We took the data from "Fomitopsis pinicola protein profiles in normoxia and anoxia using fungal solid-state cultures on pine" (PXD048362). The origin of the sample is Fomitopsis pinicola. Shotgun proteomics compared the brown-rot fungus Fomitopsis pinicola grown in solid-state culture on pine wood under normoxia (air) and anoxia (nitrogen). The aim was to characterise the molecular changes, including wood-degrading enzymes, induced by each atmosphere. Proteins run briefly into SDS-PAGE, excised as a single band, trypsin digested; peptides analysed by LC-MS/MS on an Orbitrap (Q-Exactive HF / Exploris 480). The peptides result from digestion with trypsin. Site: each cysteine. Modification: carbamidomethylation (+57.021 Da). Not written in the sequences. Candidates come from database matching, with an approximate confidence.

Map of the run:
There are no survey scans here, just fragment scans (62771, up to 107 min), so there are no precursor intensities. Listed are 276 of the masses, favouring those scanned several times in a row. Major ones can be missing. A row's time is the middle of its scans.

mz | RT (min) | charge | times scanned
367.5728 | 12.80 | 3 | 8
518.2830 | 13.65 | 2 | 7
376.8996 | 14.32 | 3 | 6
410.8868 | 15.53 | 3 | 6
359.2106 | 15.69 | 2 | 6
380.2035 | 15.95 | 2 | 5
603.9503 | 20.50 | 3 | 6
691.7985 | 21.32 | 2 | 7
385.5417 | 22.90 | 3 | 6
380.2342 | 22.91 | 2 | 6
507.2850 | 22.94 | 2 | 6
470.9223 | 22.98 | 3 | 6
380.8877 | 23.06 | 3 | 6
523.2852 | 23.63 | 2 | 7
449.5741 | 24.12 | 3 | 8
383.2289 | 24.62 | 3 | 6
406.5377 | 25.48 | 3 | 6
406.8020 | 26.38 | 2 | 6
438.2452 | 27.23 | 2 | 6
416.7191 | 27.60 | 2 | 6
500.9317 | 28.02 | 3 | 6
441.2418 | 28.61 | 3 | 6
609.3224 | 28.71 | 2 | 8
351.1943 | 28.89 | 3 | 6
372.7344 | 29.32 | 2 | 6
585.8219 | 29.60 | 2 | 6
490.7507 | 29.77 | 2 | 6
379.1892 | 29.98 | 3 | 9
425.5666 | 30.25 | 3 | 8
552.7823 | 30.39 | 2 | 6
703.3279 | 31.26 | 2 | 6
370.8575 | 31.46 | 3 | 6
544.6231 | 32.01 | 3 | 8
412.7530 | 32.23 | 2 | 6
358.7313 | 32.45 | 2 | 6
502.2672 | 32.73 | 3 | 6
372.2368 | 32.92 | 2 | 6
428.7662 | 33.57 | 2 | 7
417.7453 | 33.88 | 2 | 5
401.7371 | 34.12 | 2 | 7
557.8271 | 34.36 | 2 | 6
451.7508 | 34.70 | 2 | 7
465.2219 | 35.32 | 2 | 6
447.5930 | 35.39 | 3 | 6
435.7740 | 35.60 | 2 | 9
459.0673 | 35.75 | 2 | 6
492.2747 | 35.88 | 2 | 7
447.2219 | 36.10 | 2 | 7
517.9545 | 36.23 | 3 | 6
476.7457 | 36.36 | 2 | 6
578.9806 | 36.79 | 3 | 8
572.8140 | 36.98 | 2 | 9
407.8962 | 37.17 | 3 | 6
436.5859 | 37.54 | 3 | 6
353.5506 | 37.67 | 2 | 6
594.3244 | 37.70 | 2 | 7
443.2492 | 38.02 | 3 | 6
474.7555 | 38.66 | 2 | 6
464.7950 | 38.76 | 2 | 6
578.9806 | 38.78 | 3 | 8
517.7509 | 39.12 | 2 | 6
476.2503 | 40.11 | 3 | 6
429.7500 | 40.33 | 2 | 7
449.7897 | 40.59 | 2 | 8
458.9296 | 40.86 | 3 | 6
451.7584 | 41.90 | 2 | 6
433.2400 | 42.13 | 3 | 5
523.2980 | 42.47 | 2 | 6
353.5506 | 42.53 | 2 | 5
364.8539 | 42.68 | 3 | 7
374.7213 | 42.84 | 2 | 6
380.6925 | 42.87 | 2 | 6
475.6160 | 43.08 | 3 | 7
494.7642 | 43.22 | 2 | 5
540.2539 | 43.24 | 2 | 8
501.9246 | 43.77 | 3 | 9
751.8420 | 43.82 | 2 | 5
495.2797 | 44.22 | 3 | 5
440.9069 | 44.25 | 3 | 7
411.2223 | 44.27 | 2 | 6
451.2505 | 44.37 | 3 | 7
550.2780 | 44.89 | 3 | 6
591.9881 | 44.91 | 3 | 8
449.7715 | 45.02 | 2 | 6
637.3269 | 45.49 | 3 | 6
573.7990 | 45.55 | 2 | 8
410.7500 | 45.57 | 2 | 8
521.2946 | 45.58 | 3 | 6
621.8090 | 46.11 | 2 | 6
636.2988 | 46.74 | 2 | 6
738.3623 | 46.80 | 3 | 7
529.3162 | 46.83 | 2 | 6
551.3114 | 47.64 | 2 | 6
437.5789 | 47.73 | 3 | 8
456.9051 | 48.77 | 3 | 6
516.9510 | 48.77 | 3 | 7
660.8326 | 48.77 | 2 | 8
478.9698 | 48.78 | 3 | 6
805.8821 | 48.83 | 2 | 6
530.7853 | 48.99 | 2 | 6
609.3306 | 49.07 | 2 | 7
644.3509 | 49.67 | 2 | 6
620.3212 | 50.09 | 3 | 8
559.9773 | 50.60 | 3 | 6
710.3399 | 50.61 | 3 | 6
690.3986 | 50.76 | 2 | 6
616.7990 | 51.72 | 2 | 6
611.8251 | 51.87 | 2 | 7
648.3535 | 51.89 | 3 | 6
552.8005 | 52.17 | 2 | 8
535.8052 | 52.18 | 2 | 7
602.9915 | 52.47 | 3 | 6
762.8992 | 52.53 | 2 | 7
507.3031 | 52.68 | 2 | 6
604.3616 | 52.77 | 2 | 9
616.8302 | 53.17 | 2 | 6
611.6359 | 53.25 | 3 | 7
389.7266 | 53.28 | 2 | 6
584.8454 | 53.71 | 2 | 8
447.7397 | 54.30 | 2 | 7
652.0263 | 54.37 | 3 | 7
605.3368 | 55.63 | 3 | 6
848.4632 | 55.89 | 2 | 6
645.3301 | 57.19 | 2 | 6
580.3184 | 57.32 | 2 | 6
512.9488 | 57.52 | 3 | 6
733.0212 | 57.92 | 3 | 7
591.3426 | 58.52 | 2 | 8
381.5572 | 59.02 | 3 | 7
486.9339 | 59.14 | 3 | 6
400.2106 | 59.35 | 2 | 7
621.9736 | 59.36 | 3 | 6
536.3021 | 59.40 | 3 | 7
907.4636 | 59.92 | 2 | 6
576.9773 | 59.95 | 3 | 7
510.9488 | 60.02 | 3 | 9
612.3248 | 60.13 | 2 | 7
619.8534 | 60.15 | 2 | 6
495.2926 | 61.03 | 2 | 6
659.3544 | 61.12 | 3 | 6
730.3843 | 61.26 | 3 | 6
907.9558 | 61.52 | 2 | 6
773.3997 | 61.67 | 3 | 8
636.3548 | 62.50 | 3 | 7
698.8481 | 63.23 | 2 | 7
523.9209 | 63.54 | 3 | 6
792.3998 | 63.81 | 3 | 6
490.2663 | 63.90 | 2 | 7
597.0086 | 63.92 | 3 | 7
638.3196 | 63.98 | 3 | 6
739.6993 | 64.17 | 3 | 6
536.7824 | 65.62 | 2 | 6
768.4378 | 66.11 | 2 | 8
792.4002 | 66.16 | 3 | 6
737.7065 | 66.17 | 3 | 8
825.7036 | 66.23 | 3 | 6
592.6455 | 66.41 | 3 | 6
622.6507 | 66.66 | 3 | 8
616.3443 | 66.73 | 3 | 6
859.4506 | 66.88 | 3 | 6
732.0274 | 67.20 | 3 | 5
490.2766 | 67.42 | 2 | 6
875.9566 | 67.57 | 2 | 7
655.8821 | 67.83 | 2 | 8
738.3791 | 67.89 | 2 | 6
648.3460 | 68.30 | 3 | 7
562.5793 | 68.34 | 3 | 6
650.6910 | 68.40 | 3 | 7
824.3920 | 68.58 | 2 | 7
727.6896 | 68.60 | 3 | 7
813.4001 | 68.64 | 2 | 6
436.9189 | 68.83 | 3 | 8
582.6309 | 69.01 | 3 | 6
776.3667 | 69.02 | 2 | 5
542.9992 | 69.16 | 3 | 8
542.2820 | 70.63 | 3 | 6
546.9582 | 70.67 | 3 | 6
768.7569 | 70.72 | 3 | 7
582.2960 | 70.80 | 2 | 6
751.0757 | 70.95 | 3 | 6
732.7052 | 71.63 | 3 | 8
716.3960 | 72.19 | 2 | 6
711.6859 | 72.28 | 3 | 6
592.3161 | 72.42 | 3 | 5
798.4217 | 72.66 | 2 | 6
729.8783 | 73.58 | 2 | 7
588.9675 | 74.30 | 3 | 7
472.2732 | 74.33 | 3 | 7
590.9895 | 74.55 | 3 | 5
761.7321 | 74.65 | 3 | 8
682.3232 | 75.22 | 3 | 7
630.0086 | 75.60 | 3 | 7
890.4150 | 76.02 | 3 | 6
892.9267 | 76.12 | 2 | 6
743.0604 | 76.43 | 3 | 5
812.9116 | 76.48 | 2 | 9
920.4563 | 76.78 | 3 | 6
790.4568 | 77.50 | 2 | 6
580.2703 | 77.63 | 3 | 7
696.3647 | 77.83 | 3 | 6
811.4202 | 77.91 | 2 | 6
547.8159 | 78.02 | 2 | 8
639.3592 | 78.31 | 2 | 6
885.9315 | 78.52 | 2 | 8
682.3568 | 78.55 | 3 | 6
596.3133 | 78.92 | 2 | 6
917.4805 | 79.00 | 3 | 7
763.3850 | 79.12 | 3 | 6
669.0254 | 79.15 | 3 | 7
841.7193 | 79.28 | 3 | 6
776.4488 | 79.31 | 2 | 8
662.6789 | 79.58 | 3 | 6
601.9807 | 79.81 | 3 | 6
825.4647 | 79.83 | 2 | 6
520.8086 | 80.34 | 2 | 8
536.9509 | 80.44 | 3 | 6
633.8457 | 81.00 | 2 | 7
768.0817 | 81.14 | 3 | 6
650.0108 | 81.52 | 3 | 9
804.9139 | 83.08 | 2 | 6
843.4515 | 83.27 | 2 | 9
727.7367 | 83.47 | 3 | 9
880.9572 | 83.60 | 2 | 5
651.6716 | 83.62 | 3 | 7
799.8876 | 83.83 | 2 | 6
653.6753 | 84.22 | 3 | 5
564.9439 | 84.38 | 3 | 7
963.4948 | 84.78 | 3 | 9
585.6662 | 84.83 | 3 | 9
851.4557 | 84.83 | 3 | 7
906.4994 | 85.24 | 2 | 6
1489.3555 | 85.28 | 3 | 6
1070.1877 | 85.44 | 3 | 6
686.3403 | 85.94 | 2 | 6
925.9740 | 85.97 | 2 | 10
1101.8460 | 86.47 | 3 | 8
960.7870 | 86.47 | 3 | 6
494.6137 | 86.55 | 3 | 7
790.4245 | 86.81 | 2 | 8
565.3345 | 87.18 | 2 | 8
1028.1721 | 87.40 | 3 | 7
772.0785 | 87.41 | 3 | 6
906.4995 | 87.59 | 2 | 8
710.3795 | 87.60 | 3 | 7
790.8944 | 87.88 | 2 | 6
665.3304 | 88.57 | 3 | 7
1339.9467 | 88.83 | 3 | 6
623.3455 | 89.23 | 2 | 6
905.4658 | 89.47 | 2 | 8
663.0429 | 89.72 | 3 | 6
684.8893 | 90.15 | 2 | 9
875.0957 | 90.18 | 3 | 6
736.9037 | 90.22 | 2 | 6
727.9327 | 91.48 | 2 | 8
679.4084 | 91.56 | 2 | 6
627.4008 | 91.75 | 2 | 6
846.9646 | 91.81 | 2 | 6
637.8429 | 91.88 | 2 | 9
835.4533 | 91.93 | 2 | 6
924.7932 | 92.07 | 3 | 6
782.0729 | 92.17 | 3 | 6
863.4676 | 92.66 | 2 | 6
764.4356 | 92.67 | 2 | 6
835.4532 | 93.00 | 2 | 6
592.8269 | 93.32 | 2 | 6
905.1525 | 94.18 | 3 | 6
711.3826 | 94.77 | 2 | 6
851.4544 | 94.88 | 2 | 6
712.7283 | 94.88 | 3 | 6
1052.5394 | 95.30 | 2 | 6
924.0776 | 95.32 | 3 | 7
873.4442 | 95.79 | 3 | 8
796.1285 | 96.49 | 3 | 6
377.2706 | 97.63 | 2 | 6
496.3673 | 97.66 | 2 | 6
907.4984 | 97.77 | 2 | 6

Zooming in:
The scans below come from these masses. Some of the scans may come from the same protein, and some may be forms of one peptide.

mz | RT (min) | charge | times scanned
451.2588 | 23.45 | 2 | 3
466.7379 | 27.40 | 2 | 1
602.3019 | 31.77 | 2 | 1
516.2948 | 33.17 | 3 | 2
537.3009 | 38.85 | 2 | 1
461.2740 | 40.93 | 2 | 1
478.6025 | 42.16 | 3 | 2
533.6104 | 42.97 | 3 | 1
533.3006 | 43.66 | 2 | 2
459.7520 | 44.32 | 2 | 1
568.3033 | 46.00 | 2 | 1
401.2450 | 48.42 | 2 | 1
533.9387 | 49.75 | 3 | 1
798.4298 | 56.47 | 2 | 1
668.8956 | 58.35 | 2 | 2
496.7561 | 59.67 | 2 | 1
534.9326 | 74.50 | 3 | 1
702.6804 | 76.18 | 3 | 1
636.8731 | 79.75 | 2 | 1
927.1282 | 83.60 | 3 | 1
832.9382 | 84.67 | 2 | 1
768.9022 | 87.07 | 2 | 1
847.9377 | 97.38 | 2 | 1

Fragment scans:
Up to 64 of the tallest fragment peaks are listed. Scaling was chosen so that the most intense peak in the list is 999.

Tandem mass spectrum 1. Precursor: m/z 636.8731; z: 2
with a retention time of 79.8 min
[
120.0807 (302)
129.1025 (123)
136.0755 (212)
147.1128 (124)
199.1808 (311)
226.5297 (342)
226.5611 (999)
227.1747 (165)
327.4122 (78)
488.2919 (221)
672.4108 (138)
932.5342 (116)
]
Leading candidate: LINPYAIPMLK (confident)
Peak labels: a2+ (199.1808), y4+ (488.2919), immonium Y (136.0755), b2+ (227.1747), y6+ (672.4108), y1+ (147.1128), y1-H2O+ (129.1025), y8+ (932.5342)

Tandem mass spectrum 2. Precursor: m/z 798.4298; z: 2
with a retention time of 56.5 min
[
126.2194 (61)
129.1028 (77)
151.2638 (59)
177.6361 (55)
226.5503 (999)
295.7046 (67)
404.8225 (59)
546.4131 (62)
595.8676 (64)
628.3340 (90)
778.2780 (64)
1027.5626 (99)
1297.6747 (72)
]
Leading candidate: GLQNGVSAQLPDQLR (possible)
Peak labels: y9+ (1027.5626), y5+ (628.3340), y12+ (1297.6747)

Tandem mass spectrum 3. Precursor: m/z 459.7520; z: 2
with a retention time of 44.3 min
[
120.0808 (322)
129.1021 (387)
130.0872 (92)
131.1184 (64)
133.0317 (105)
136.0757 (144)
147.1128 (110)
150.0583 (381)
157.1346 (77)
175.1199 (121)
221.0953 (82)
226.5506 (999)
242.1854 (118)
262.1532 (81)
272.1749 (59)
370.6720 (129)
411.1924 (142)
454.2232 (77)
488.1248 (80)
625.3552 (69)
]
Leading candidate: no reliable match

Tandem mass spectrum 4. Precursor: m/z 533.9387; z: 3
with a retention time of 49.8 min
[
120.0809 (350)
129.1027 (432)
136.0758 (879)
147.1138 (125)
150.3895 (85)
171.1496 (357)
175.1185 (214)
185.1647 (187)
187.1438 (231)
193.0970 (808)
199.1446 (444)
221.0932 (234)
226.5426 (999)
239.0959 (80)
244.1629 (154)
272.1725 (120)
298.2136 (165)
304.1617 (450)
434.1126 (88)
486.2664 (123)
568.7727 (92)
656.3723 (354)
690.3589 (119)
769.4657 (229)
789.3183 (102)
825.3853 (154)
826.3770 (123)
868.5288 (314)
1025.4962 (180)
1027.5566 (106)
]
Leading candidate: GYLLQTVKDYDER (probable)
Peak labels: immonium Y (136.0758), a2+ (193.0970), y2+ (304.1617), b2+ (221.0932), y1+ (175.1185), y8+ (1025.4962), y6+ (825.3853), y11++ (690.3589), y9-NH3++ (568.7727)
Another precursor seems to contribute: VVVLGLGANPK, 2+, precursor 533.83. Ions: y1+ (147.1138), b2+ (199.1446), b3+ (298.2136), y5+ (486.2664), y7+ (656.3723), y9+ (868.5288)

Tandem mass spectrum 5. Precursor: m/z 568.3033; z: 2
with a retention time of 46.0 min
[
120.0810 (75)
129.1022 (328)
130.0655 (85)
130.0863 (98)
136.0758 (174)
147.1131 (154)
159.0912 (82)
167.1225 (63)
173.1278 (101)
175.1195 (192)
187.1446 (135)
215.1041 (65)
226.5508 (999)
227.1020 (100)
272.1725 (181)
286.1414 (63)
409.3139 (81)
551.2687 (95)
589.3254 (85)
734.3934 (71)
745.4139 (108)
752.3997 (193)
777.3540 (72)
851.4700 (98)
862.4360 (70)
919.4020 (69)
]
Leading candidate: KDFGVDDLVK (probable)
Peak labels: y1-H2O+ (129.1022), y1+ (147.1131), y7+ (745.4139), b2-NH3+ (227.1020), y1-NH3+ (130.0863), y5+ (589.3254), immonium F (120.0810), b7+ (777.3540)

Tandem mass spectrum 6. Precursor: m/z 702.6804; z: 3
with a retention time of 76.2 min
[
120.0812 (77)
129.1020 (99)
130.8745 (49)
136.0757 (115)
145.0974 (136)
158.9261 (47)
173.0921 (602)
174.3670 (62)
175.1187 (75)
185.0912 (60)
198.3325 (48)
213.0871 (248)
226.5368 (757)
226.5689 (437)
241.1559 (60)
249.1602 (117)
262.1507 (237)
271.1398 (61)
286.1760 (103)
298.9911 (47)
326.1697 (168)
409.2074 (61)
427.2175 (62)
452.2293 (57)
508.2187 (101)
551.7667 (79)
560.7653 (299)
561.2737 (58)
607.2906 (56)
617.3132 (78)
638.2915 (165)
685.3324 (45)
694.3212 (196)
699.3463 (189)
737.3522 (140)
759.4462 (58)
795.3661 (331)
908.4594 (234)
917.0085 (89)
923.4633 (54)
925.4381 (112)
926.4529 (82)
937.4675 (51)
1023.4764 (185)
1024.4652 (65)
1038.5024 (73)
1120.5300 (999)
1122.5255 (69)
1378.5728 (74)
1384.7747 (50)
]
Leading candidate: ARDQLDPELMSLVGEGYGR (probable)
Peak labels: b6+ (699.3463), y6+ (638.2915), y7+ (737.3522), immonium Y (136.0757), b8+ (925.4381), y1+ (175.1187), b9+ (1038.5024), y4+ (452.2293), y9+ (937.4675), b12++ (685.3324)
Another precursor seems to contribute: TALPDLTSVMDSR, 2+, precursor 703.35. Ions: b2+ (173.0921), y2+ (262.1507), b3+ (286.1760), y4+ (508.2187), y6+ (694.3212), y7+ (795.3661), y9+ (1023.4764), y10+ (1120.5300)

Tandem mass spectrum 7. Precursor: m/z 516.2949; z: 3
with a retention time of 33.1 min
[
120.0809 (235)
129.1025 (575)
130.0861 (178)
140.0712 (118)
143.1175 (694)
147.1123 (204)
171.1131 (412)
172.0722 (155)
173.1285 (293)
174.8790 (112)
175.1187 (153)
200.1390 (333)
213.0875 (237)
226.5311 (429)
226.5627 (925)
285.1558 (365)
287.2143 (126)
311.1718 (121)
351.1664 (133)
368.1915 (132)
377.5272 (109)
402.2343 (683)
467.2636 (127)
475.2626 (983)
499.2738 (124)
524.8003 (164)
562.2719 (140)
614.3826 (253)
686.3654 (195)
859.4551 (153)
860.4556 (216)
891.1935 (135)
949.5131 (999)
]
Leading candidate: LGNLTVPQQHALQK (probable)
Peak labels: y8+ (949.5131), y8++ (475.2626), a2+ (143.1175), y1-H2O+ (129.1025), b2+ (171.1131), b3+ (285.1558), y1+ (147.1123), y1-NH3+ (130.0861), y9++ (524.8003), internal PQQHA (562.2719)

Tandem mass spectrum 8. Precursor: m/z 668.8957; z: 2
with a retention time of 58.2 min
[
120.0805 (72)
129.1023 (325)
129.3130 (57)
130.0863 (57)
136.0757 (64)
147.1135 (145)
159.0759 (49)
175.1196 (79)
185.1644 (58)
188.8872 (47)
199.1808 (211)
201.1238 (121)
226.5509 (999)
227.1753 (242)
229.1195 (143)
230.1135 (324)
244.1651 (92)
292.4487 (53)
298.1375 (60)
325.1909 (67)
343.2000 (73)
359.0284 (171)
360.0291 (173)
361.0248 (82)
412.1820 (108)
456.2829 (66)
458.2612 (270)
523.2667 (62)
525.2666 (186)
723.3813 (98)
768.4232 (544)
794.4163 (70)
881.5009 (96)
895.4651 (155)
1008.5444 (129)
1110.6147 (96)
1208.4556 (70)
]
Leading candidate: LLTQIPAENLPK (probable)
Peak labels: y7+ (768.4232), y1-H2O+ (129.1023), b2+ (227.1753), a2+ (199.1808), internal PAENL (525.2666), y1+ (147.1135), internal PAEN (412.1820), y10+ (1110.6147), y8+ (881.5009), y2+ (244.1651), internal LTQ (343.2000), b4+ (456.2829), internal PAE (298.1375), y1-NH3+ (130.0863)

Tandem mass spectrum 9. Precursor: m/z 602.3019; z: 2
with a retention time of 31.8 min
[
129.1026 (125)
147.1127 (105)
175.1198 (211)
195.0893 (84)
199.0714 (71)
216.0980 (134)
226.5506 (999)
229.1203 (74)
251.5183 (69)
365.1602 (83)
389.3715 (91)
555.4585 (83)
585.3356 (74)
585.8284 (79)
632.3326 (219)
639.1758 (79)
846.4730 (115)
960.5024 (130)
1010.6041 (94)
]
Leading candidate: NENTLQDTLR (probable)
Peak labels: y5+ (632.3326), y1+ (175.1198), a2+ (216.0980), y8+ (960.5024), y7+ (846.4730)

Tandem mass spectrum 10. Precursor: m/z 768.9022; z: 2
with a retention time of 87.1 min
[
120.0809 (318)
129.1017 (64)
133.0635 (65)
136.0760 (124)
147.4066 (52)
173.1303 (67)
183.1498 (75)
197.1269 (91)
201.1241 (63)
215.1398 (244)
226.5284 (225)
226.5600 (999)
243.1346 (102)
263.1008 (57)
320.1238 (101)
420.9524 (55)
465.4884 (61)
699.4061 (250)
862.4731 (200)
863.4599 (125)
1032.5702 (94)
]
Leading candidate: EIFDGLYPLEAAAK (probable)
Peak labels: immonium F (120.0809), y7+ (699.4061), a2+ (215.1398), y8+ (862.4731), immonium Y (136.0760), b2+ (243.1346), internal FDG (320.1238), y10+ (1032.5702), y1-H2O+ (129.1017), y2-NH3+ (201.1241), internal FD (263.1008)

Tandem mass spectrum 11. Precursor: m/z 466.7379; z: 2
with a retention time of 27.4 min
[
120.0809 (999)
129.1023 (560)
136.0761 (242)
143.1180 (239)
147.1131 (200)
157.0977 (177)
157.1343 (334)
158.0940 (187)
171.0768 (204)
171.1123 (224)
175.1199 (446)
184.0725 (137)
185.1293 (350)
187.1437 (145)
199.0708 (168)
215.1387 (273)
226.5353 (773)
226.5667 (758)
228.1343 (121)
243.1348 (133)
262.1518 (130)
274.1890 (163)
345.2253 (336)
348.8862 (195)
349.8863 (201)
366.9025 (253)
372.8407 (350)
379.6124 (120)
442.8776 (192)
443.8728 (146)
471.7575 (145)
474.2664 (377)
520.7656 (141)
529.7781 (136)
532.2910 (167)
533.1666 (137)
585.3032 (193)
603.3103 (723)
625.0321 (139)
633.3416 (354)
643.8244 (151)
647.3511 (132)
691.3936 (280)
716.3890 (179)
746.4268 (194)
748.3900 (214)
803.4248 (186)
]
Leading candidate: ESLEEAVR (confident)
Peak labels: y5+ (603.3103), y1+ (175.1199), y4+ (474.2664), y3+ (345.2253), y5-H2O+ (585.3032), y1-NH3+ (158.0940), y7+ (803.4248), y6+ (716.3890), b2-H2O+ (199.0708), y2+ (274.1890)

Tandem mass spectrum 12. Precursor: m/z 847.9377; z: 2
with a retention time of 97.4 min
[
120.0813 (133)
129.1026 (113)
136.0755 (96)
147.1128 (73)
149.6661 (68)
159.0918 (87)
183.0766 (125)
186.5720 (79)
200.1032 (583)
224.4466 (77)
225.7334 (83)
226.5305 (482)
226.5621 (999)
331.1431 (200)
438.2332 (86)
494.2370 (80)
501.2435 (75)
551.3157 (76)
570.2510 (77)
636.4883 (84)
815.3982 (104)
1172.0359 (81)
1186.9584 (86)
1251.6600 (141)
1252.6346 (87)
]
Leading candidate: AQMLSELEEIIQYK (probable)
Peak labels: b2+ (200.1032), b3+ (331.1431), y10+ (1251.6600), b2-NH3+ (183.0766), y1-H2O+ (129.1026), immonium Y (136.0755), y3+ (438.2332), y4+ (551.3157), y1+ (147.1128)

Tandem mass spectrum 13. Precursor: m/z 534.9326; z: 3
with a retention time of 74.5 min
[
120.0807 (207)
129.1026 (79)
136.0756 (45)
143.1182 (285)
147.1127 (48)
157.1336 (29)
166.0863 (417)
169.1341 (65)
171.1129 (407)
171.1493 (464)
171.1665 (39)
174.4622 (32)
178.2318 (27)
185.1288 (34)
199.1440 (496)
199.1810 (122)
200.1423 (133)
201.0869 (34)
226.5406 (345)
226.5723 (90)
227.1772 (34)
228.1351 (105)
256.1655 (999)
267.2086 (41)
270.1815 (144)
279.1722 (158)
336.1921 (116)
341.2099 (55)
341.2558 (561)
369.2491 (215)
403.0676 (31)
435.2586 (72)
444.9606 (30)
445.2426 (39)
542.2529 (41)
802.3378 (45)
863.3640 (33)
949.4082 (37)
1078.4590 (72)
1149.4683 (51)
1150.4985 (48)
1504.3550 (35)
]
Leading candidate: LLNLAEFMEHEEK (probable)
Peak labels: immonium F (120.0807), a2+ (199.1810), y1-H2O+ (129.1026), y8+ (1078.4590), y9+ (1149.4683), y1+ (147.1127), y6+ (802.3378), y4+ (542.2529), y7+ (949.4082), b2+ (227.1772)

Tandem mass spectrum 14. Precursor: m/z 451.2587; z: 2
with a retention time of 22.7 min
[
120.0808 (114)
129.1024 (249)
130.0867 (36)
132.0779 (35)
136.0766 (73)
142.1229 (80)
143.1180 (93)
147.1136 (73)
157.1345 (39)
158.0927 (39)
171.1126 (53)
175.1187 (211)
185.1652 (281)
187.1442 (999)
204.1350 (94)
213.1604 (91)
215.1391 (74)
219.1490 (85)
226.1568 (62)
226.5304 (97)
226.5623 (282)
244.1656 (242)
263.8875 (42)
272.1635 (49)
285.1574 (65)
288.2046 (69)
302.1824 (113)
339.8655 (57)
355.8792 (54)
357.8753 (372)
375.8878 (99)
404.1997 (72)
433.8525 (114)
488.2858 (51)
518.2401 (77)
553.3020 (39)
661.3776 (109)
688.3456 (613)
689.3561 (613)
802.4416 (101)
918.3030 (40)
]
Leading candidate: VLSNAELR (confident)
Peak labels: y6+ (689.3561), a2+ (185.1652), y1+ (175.1187), y7+ (802.4416), b2+ (213.1604), y2+ (288.2046), y4+ (488.2858), y1-NH3+ (158.0927)

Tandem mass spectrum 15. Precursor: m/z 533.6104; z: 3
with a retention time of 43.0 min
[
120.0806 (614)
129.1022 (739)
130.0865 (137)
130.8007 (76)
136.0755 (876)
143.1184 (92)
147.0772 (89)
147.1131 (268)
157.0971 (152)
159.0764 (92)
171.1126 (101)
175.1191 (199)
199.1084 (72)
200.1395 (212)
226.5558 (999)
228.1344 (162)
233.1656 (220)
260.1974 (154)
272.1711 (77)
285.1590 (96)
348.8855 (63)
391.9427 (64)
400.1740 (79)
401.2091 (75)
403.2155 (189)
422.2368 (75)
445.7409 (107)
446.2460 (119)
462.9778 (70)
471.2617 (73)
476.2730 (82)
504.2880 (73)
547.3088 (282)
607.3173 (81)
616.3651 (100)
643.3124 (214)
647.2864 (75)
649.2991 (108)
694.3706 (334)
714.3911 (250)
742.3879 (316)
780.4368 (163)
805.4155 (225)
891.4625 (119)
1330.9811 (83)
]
Leading candidate: SSSRPGAVYFASELK (confident)
Peak labels: immonium Y (136.0755), y1-H2O+ (129.1022), immonium F (120.0806), b8+ (742.3879), y5+ (547.3088), y1+ (147.1131), a8+ (714.3911), b7+ (643.3124), internal GAV (228.1344), y2+ (260.1974), y1-NH3+ (130.0865), a2+ (147.0772), y4+ (476.2730)

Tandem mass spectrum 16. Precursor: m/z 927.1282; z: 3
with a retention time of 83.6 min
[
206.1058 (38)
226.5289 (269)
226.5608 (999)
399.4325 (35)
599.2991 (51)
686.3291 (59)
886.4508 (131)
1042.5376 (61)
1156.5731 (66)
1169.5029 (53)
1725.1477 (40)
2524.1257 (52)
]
Leading candidate: TVGHPVETSCTILDLNGVSISNFYR (probable)
Peak labels: y7+ (886.4508), y10+ (1156.5731), y9+ (1042.5376), y5+ (686.3291), b11+ (1169.5029), y4+ (599.2991)

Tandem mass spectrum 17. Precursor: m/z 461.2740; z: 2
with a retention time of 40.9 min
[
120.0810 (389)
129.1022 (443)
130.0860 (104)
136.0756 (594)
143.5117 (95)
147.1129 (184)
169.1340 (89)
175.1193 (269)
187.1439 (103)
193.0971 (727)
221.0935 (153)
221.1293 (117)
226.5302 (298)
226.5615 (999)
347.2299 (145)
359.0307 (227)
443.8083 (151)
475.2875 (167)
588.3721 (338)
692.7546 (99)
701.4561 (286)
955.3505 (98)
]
Leading candidate: GYLLQTVK (confident)
Peak labels: a2+ (193.0971), immonium Y (136.0756), y1-H2O+ (129.1022), y5+ (588.3721), y6+ (701.4561), y1+ (147.1129), y4+ (475.2875), b2+ (221.0935), y3+ (347.2299), y1-NH3+ (130.0860)

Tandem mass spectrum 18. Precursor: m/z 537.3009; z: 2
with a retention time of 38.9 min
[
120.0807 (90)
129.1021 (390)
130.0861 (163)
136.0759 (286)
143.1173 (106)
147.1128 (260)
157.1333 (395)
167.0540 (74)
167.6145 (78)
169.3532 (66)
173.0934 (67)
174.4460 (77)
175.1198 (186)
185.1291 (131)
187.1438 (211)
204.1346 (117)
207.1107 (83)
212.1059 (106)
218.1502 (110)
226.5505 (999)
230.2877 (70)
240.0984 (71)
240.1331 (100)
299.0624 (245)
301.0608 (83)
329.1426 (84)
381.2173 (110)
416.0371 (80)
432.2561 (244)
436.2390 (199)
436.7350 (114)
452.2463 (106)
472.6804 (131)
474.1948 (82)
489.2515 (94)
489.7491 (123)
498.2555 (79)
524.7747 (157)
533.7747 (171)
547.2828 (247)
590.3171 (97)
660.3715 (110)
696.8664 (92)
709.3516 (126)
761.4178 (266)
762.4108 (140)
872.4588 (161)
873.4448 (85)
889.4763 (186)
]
Leading candidate: AIQTIDGLSR (confident)
Peak labels: a2+ (157.1333), y7+ (761.4178), y5+ (547.2828), y4+ (432.2561), y8-H2O++ (436.2390), y1+ (175.1198), y8+ (889.4763), y8-NH3+ (872.4588), b2+ (185.1291), y8-NH3++ (436.7350), y7++ (381.2173), y6+ (660.3715)

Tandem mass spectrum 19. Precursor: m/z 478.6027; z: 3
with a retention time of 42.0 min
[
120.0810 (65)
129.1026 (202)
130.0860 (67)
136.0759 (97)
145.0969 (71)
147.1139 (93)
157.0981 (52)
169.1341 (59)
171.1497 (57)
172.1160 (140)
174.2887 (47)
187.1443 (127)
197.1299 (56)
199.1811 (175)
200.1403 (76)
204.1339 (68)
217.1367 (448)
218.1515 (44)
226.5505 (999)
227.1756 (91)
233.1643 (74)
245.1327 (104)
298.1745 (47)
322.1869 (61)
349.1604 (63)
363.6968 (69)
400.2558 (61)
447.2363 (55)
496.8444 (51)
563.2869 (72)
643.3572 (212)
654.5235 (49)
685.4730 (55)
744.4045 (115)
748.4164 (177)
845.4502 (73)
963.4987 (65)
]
Leading candidate: MIIINTPHNPVGK (confident)
Peak labels: a2+ (217.1367), y12-NH3++ (643.3572), y1-H2O+ (129.1026), y7+ (748.4164), b2+ (245.1327), y1+ (147.1139), y2+ (204.1339), y1-NH3+ (130.0860), y9+ (963.4987), internal PHN (349.1604), y4+ (400.2558)

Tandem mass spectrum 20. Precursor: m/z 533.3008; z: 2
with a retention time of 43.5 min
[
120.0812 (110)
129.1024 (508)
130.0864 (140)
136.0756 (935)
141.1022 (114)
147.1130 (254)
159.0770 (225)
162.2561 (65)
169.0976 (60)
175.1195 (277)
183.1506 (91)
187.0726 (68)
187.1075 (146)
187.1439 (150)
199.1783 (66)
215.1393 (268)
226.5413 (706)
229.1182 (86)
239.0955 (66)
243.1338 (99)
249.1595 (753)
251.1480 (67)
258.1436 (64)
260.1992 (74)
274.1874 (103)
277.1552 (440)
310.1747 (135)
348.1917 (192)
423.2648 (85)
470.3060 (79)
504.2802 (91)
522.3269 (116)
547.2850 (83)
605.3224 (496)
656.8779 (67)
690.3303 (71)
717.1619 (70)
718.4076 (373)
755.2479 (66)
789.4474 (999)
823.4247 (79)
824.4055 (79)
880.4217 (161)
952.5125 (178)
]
Leading candidate: LYAITTVER (confident)
Peak labels: y7+ (789.4474), immonium Y (136.0756), a2+ (249.1595), y5+ (605.3224), b2+ (277.1552), y6+ (718.4076), y1+ (175.1195), internal IT (215.1393), b3+ (348.1917), y8+ (952.5125), internal IT-CO (187.1439), y4+ (504.2802), internal VE (229.1182)

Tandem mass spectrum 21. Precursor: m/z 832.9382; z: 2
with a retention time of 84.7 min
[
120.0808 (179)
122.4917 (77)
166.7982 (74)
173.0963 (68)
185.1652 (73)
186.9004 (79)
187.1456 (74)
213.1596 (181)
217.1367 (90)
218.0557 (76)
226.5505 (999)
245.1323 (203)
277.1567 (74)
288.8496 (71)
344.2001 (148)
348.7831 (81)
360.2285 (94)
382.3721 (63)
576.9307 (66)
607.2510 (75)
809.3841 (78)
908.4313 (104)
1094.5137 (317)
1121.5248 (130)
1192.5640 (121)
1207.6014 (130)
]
Leading candidate: VLFIAVNDEVFENR (probable)
Peak labels: b2+ (213.1596), immonium F (120.0808), y9+ (1121.5248), y10+ (1192.5640), b3+ (360.2285), a2+ (185.1652)
Another precursor seems to contribute: MLVLLGEVGGVEEYR, 2+, precursor 832.44. Ions: b2+ (245.1323), b3+ (344.2001), y7+ (809.3841), y10+ (1094.5137), y11+ (1207.6014)

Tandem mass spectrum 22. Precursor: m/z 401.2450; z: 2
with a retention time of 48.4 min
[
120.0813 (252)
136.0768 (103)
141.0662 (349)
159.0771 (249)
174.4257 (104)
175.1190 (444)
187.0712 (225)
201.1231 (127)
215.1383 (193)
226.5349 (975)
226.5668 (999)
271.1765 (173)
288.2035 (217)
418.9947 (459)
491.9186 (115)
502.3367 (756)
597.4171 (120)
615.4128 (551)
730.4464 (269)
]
Leading candidate: ADLTLLR (confident)
Peak labels: y4+ (502.3367), y1+ (175.1190), y6+ (730.4464), a2+ (159.0771), b2+ (187.0712), y2+ (288.2035), internal LT (215.1383), y2-NH3+ (271.1765)

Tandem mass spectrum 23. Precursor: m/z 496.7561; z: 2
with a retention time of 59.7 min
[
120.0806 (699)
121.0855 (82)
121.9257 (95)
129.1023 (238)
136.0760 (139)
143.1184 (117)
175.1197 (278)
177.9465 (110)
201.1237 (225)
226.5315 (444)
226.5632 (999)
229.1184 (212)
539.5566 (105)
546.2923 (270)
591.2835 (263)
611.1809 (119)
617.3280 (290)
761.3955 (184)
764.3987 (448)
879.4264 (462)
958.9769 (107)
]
Leading candidate: IDFAELER (confident)
Peak labels: immonium F (120.0806), y7+ (879.4264), y6+ (764.3987), y5+ (617.3280), y1+ (175.1197), y4+ (546.2923), a2+ (201.1237), b2+ (229.1184), immonium F 13C (121.0855)

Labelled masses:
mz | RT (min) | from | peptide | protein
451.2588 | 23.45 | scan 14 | VLSNAELR | Serine/threonine-protein kinase TOR (S8E905)
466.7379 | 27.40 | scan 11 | ESLEEAVR | asparagine synthase (glutamine-hydrolyzing) (S8FYJ7)
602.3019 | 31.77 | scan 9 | NENTLQDTLR | Serine/threonine-protein kinase TOR (S8E905)
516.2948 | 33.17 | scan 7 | LGNLTVPQQHALQK | CRAL-TRIO domain-containing protein (S8DQQ0)
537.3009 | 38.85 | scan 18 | AIQTIDGLSR | Serine/threonine-protein kinase TOR (S8E905)
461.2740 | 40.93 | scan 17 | GYLLQTVK | Aminotransferase class I/classII large domain-containing protein (S8FWZ3)
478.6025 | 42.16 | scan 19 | MIIINTPHNPVGK | Aminotransferase class I/classII large domain-containing protein (S8FWZ3)
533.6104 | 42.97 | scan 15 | SSSRPGAVYFASELK | asparagine synthase (glutamine-hydrolyzing) (S8FYJ7)
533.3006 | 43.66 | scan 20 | LYAITTVER | CRAL-TRIO domain-containing protein (S8DQQ0)
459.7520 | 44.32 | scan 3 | not assigned | -
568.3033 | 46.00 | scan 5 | KDFGVDDLVK | CRAL-TRIO domain-containing protein (S8DQQ0)
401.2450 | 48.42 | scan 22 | ADLTLLR | asparagine synthase (glutamine-hydrolyzing) (S8FYJ7)
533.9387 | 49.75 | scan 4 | GYLLQTVKDYDER | Aminotransferase class I/classII large domain-containing protein (S8FWZ3)
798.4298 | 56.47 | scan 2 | GLQNGVSAQLPDQLR (uncertain) | a variant or close relative of Serine/threonine-protein kinase TOR (S8E905), if the peptide is right
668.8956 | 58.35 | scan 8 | LLTQIPAENLPK | CRAL-TRIO domain-containing protein (S8DQQ0)
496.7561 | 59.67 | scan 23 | IDFAELER | Aminotransferase class I/classII large domain-containing protein (S8FWZ3)
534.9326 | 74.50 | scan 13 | LLNLAEFMEHEEK | Serine/threonine-protein kinase TOR (S8E905)
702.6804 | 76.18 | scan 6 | ARDQLDPELMSLVGEGYGR | Serine/threonine-protein kinase TOR (S8E905)
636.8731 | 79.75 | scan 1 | LINPYAIPMLK | Serine/threonine-protein kinase TOR (S8E905)
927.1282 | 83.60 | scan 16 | TVGHPVETSCTILDLNGVSISNFYR | CRAL-TRIO domain-containing protein (S8DQQ0)
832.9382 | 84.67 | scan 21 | VLFIAVNDEVFENR | Serine/threonine-protein kinase TOR (S8E905)
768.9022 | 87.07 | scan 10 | EIFDGLYPLEAAAK | asparagine synthase (glutamine-hydrolyzing) (S8FYJ7)
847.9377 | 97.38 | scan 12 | AQMLSELEEIIQYK | Serine/threonine-protein kinase TOR (S8E905)

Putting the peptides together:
- Scans 1, 6, 9, 12, 13, 14, 18 and 21: 8 peptides of Serine/threonine-protein kinase TOR (FOMPIDRAFT_1030078, S8E905, Fomitopsis schrenkii). These scans cover residues 604-617, 676-686, 1028-1037, 1055-1062, 1241-1253, 1445-1463, 1471-1484 and 1726-1735 of its 2366 residues. Scan 2 may belong here too.
- Scans 4, 17, 19 and 23: 4 peptides of Aminotransferase class I/classII large domain-containing protein (FOMPIDRAFT_156336, S8FWZ3, Fomitopsis schrenkii). These scans cover residues 193-200, 208-220 and 330-342 of its 451 residues.
- Scans 5, 7, 8, 16 and 20: 5 peptides of CRAL-TRIO domain-containing protein (FOMPIDRAFT_1062919, S8DQQ0, Fomitopsis schrenkii). These scans cover residues 26-39, 86-95, 136-144, 167-191 and 253-264 of its 296 residues.
- Scans 10, 11, 15 and 22: 4 peptides of asparagine synthase (glutamine-hydrolyzing) (FOMPIDRAFT_1154940, S8FYJ7, Fomitopsis schrenkii). These scans cover residues 152-166, 216-230 and 556-569 of its 605 residues.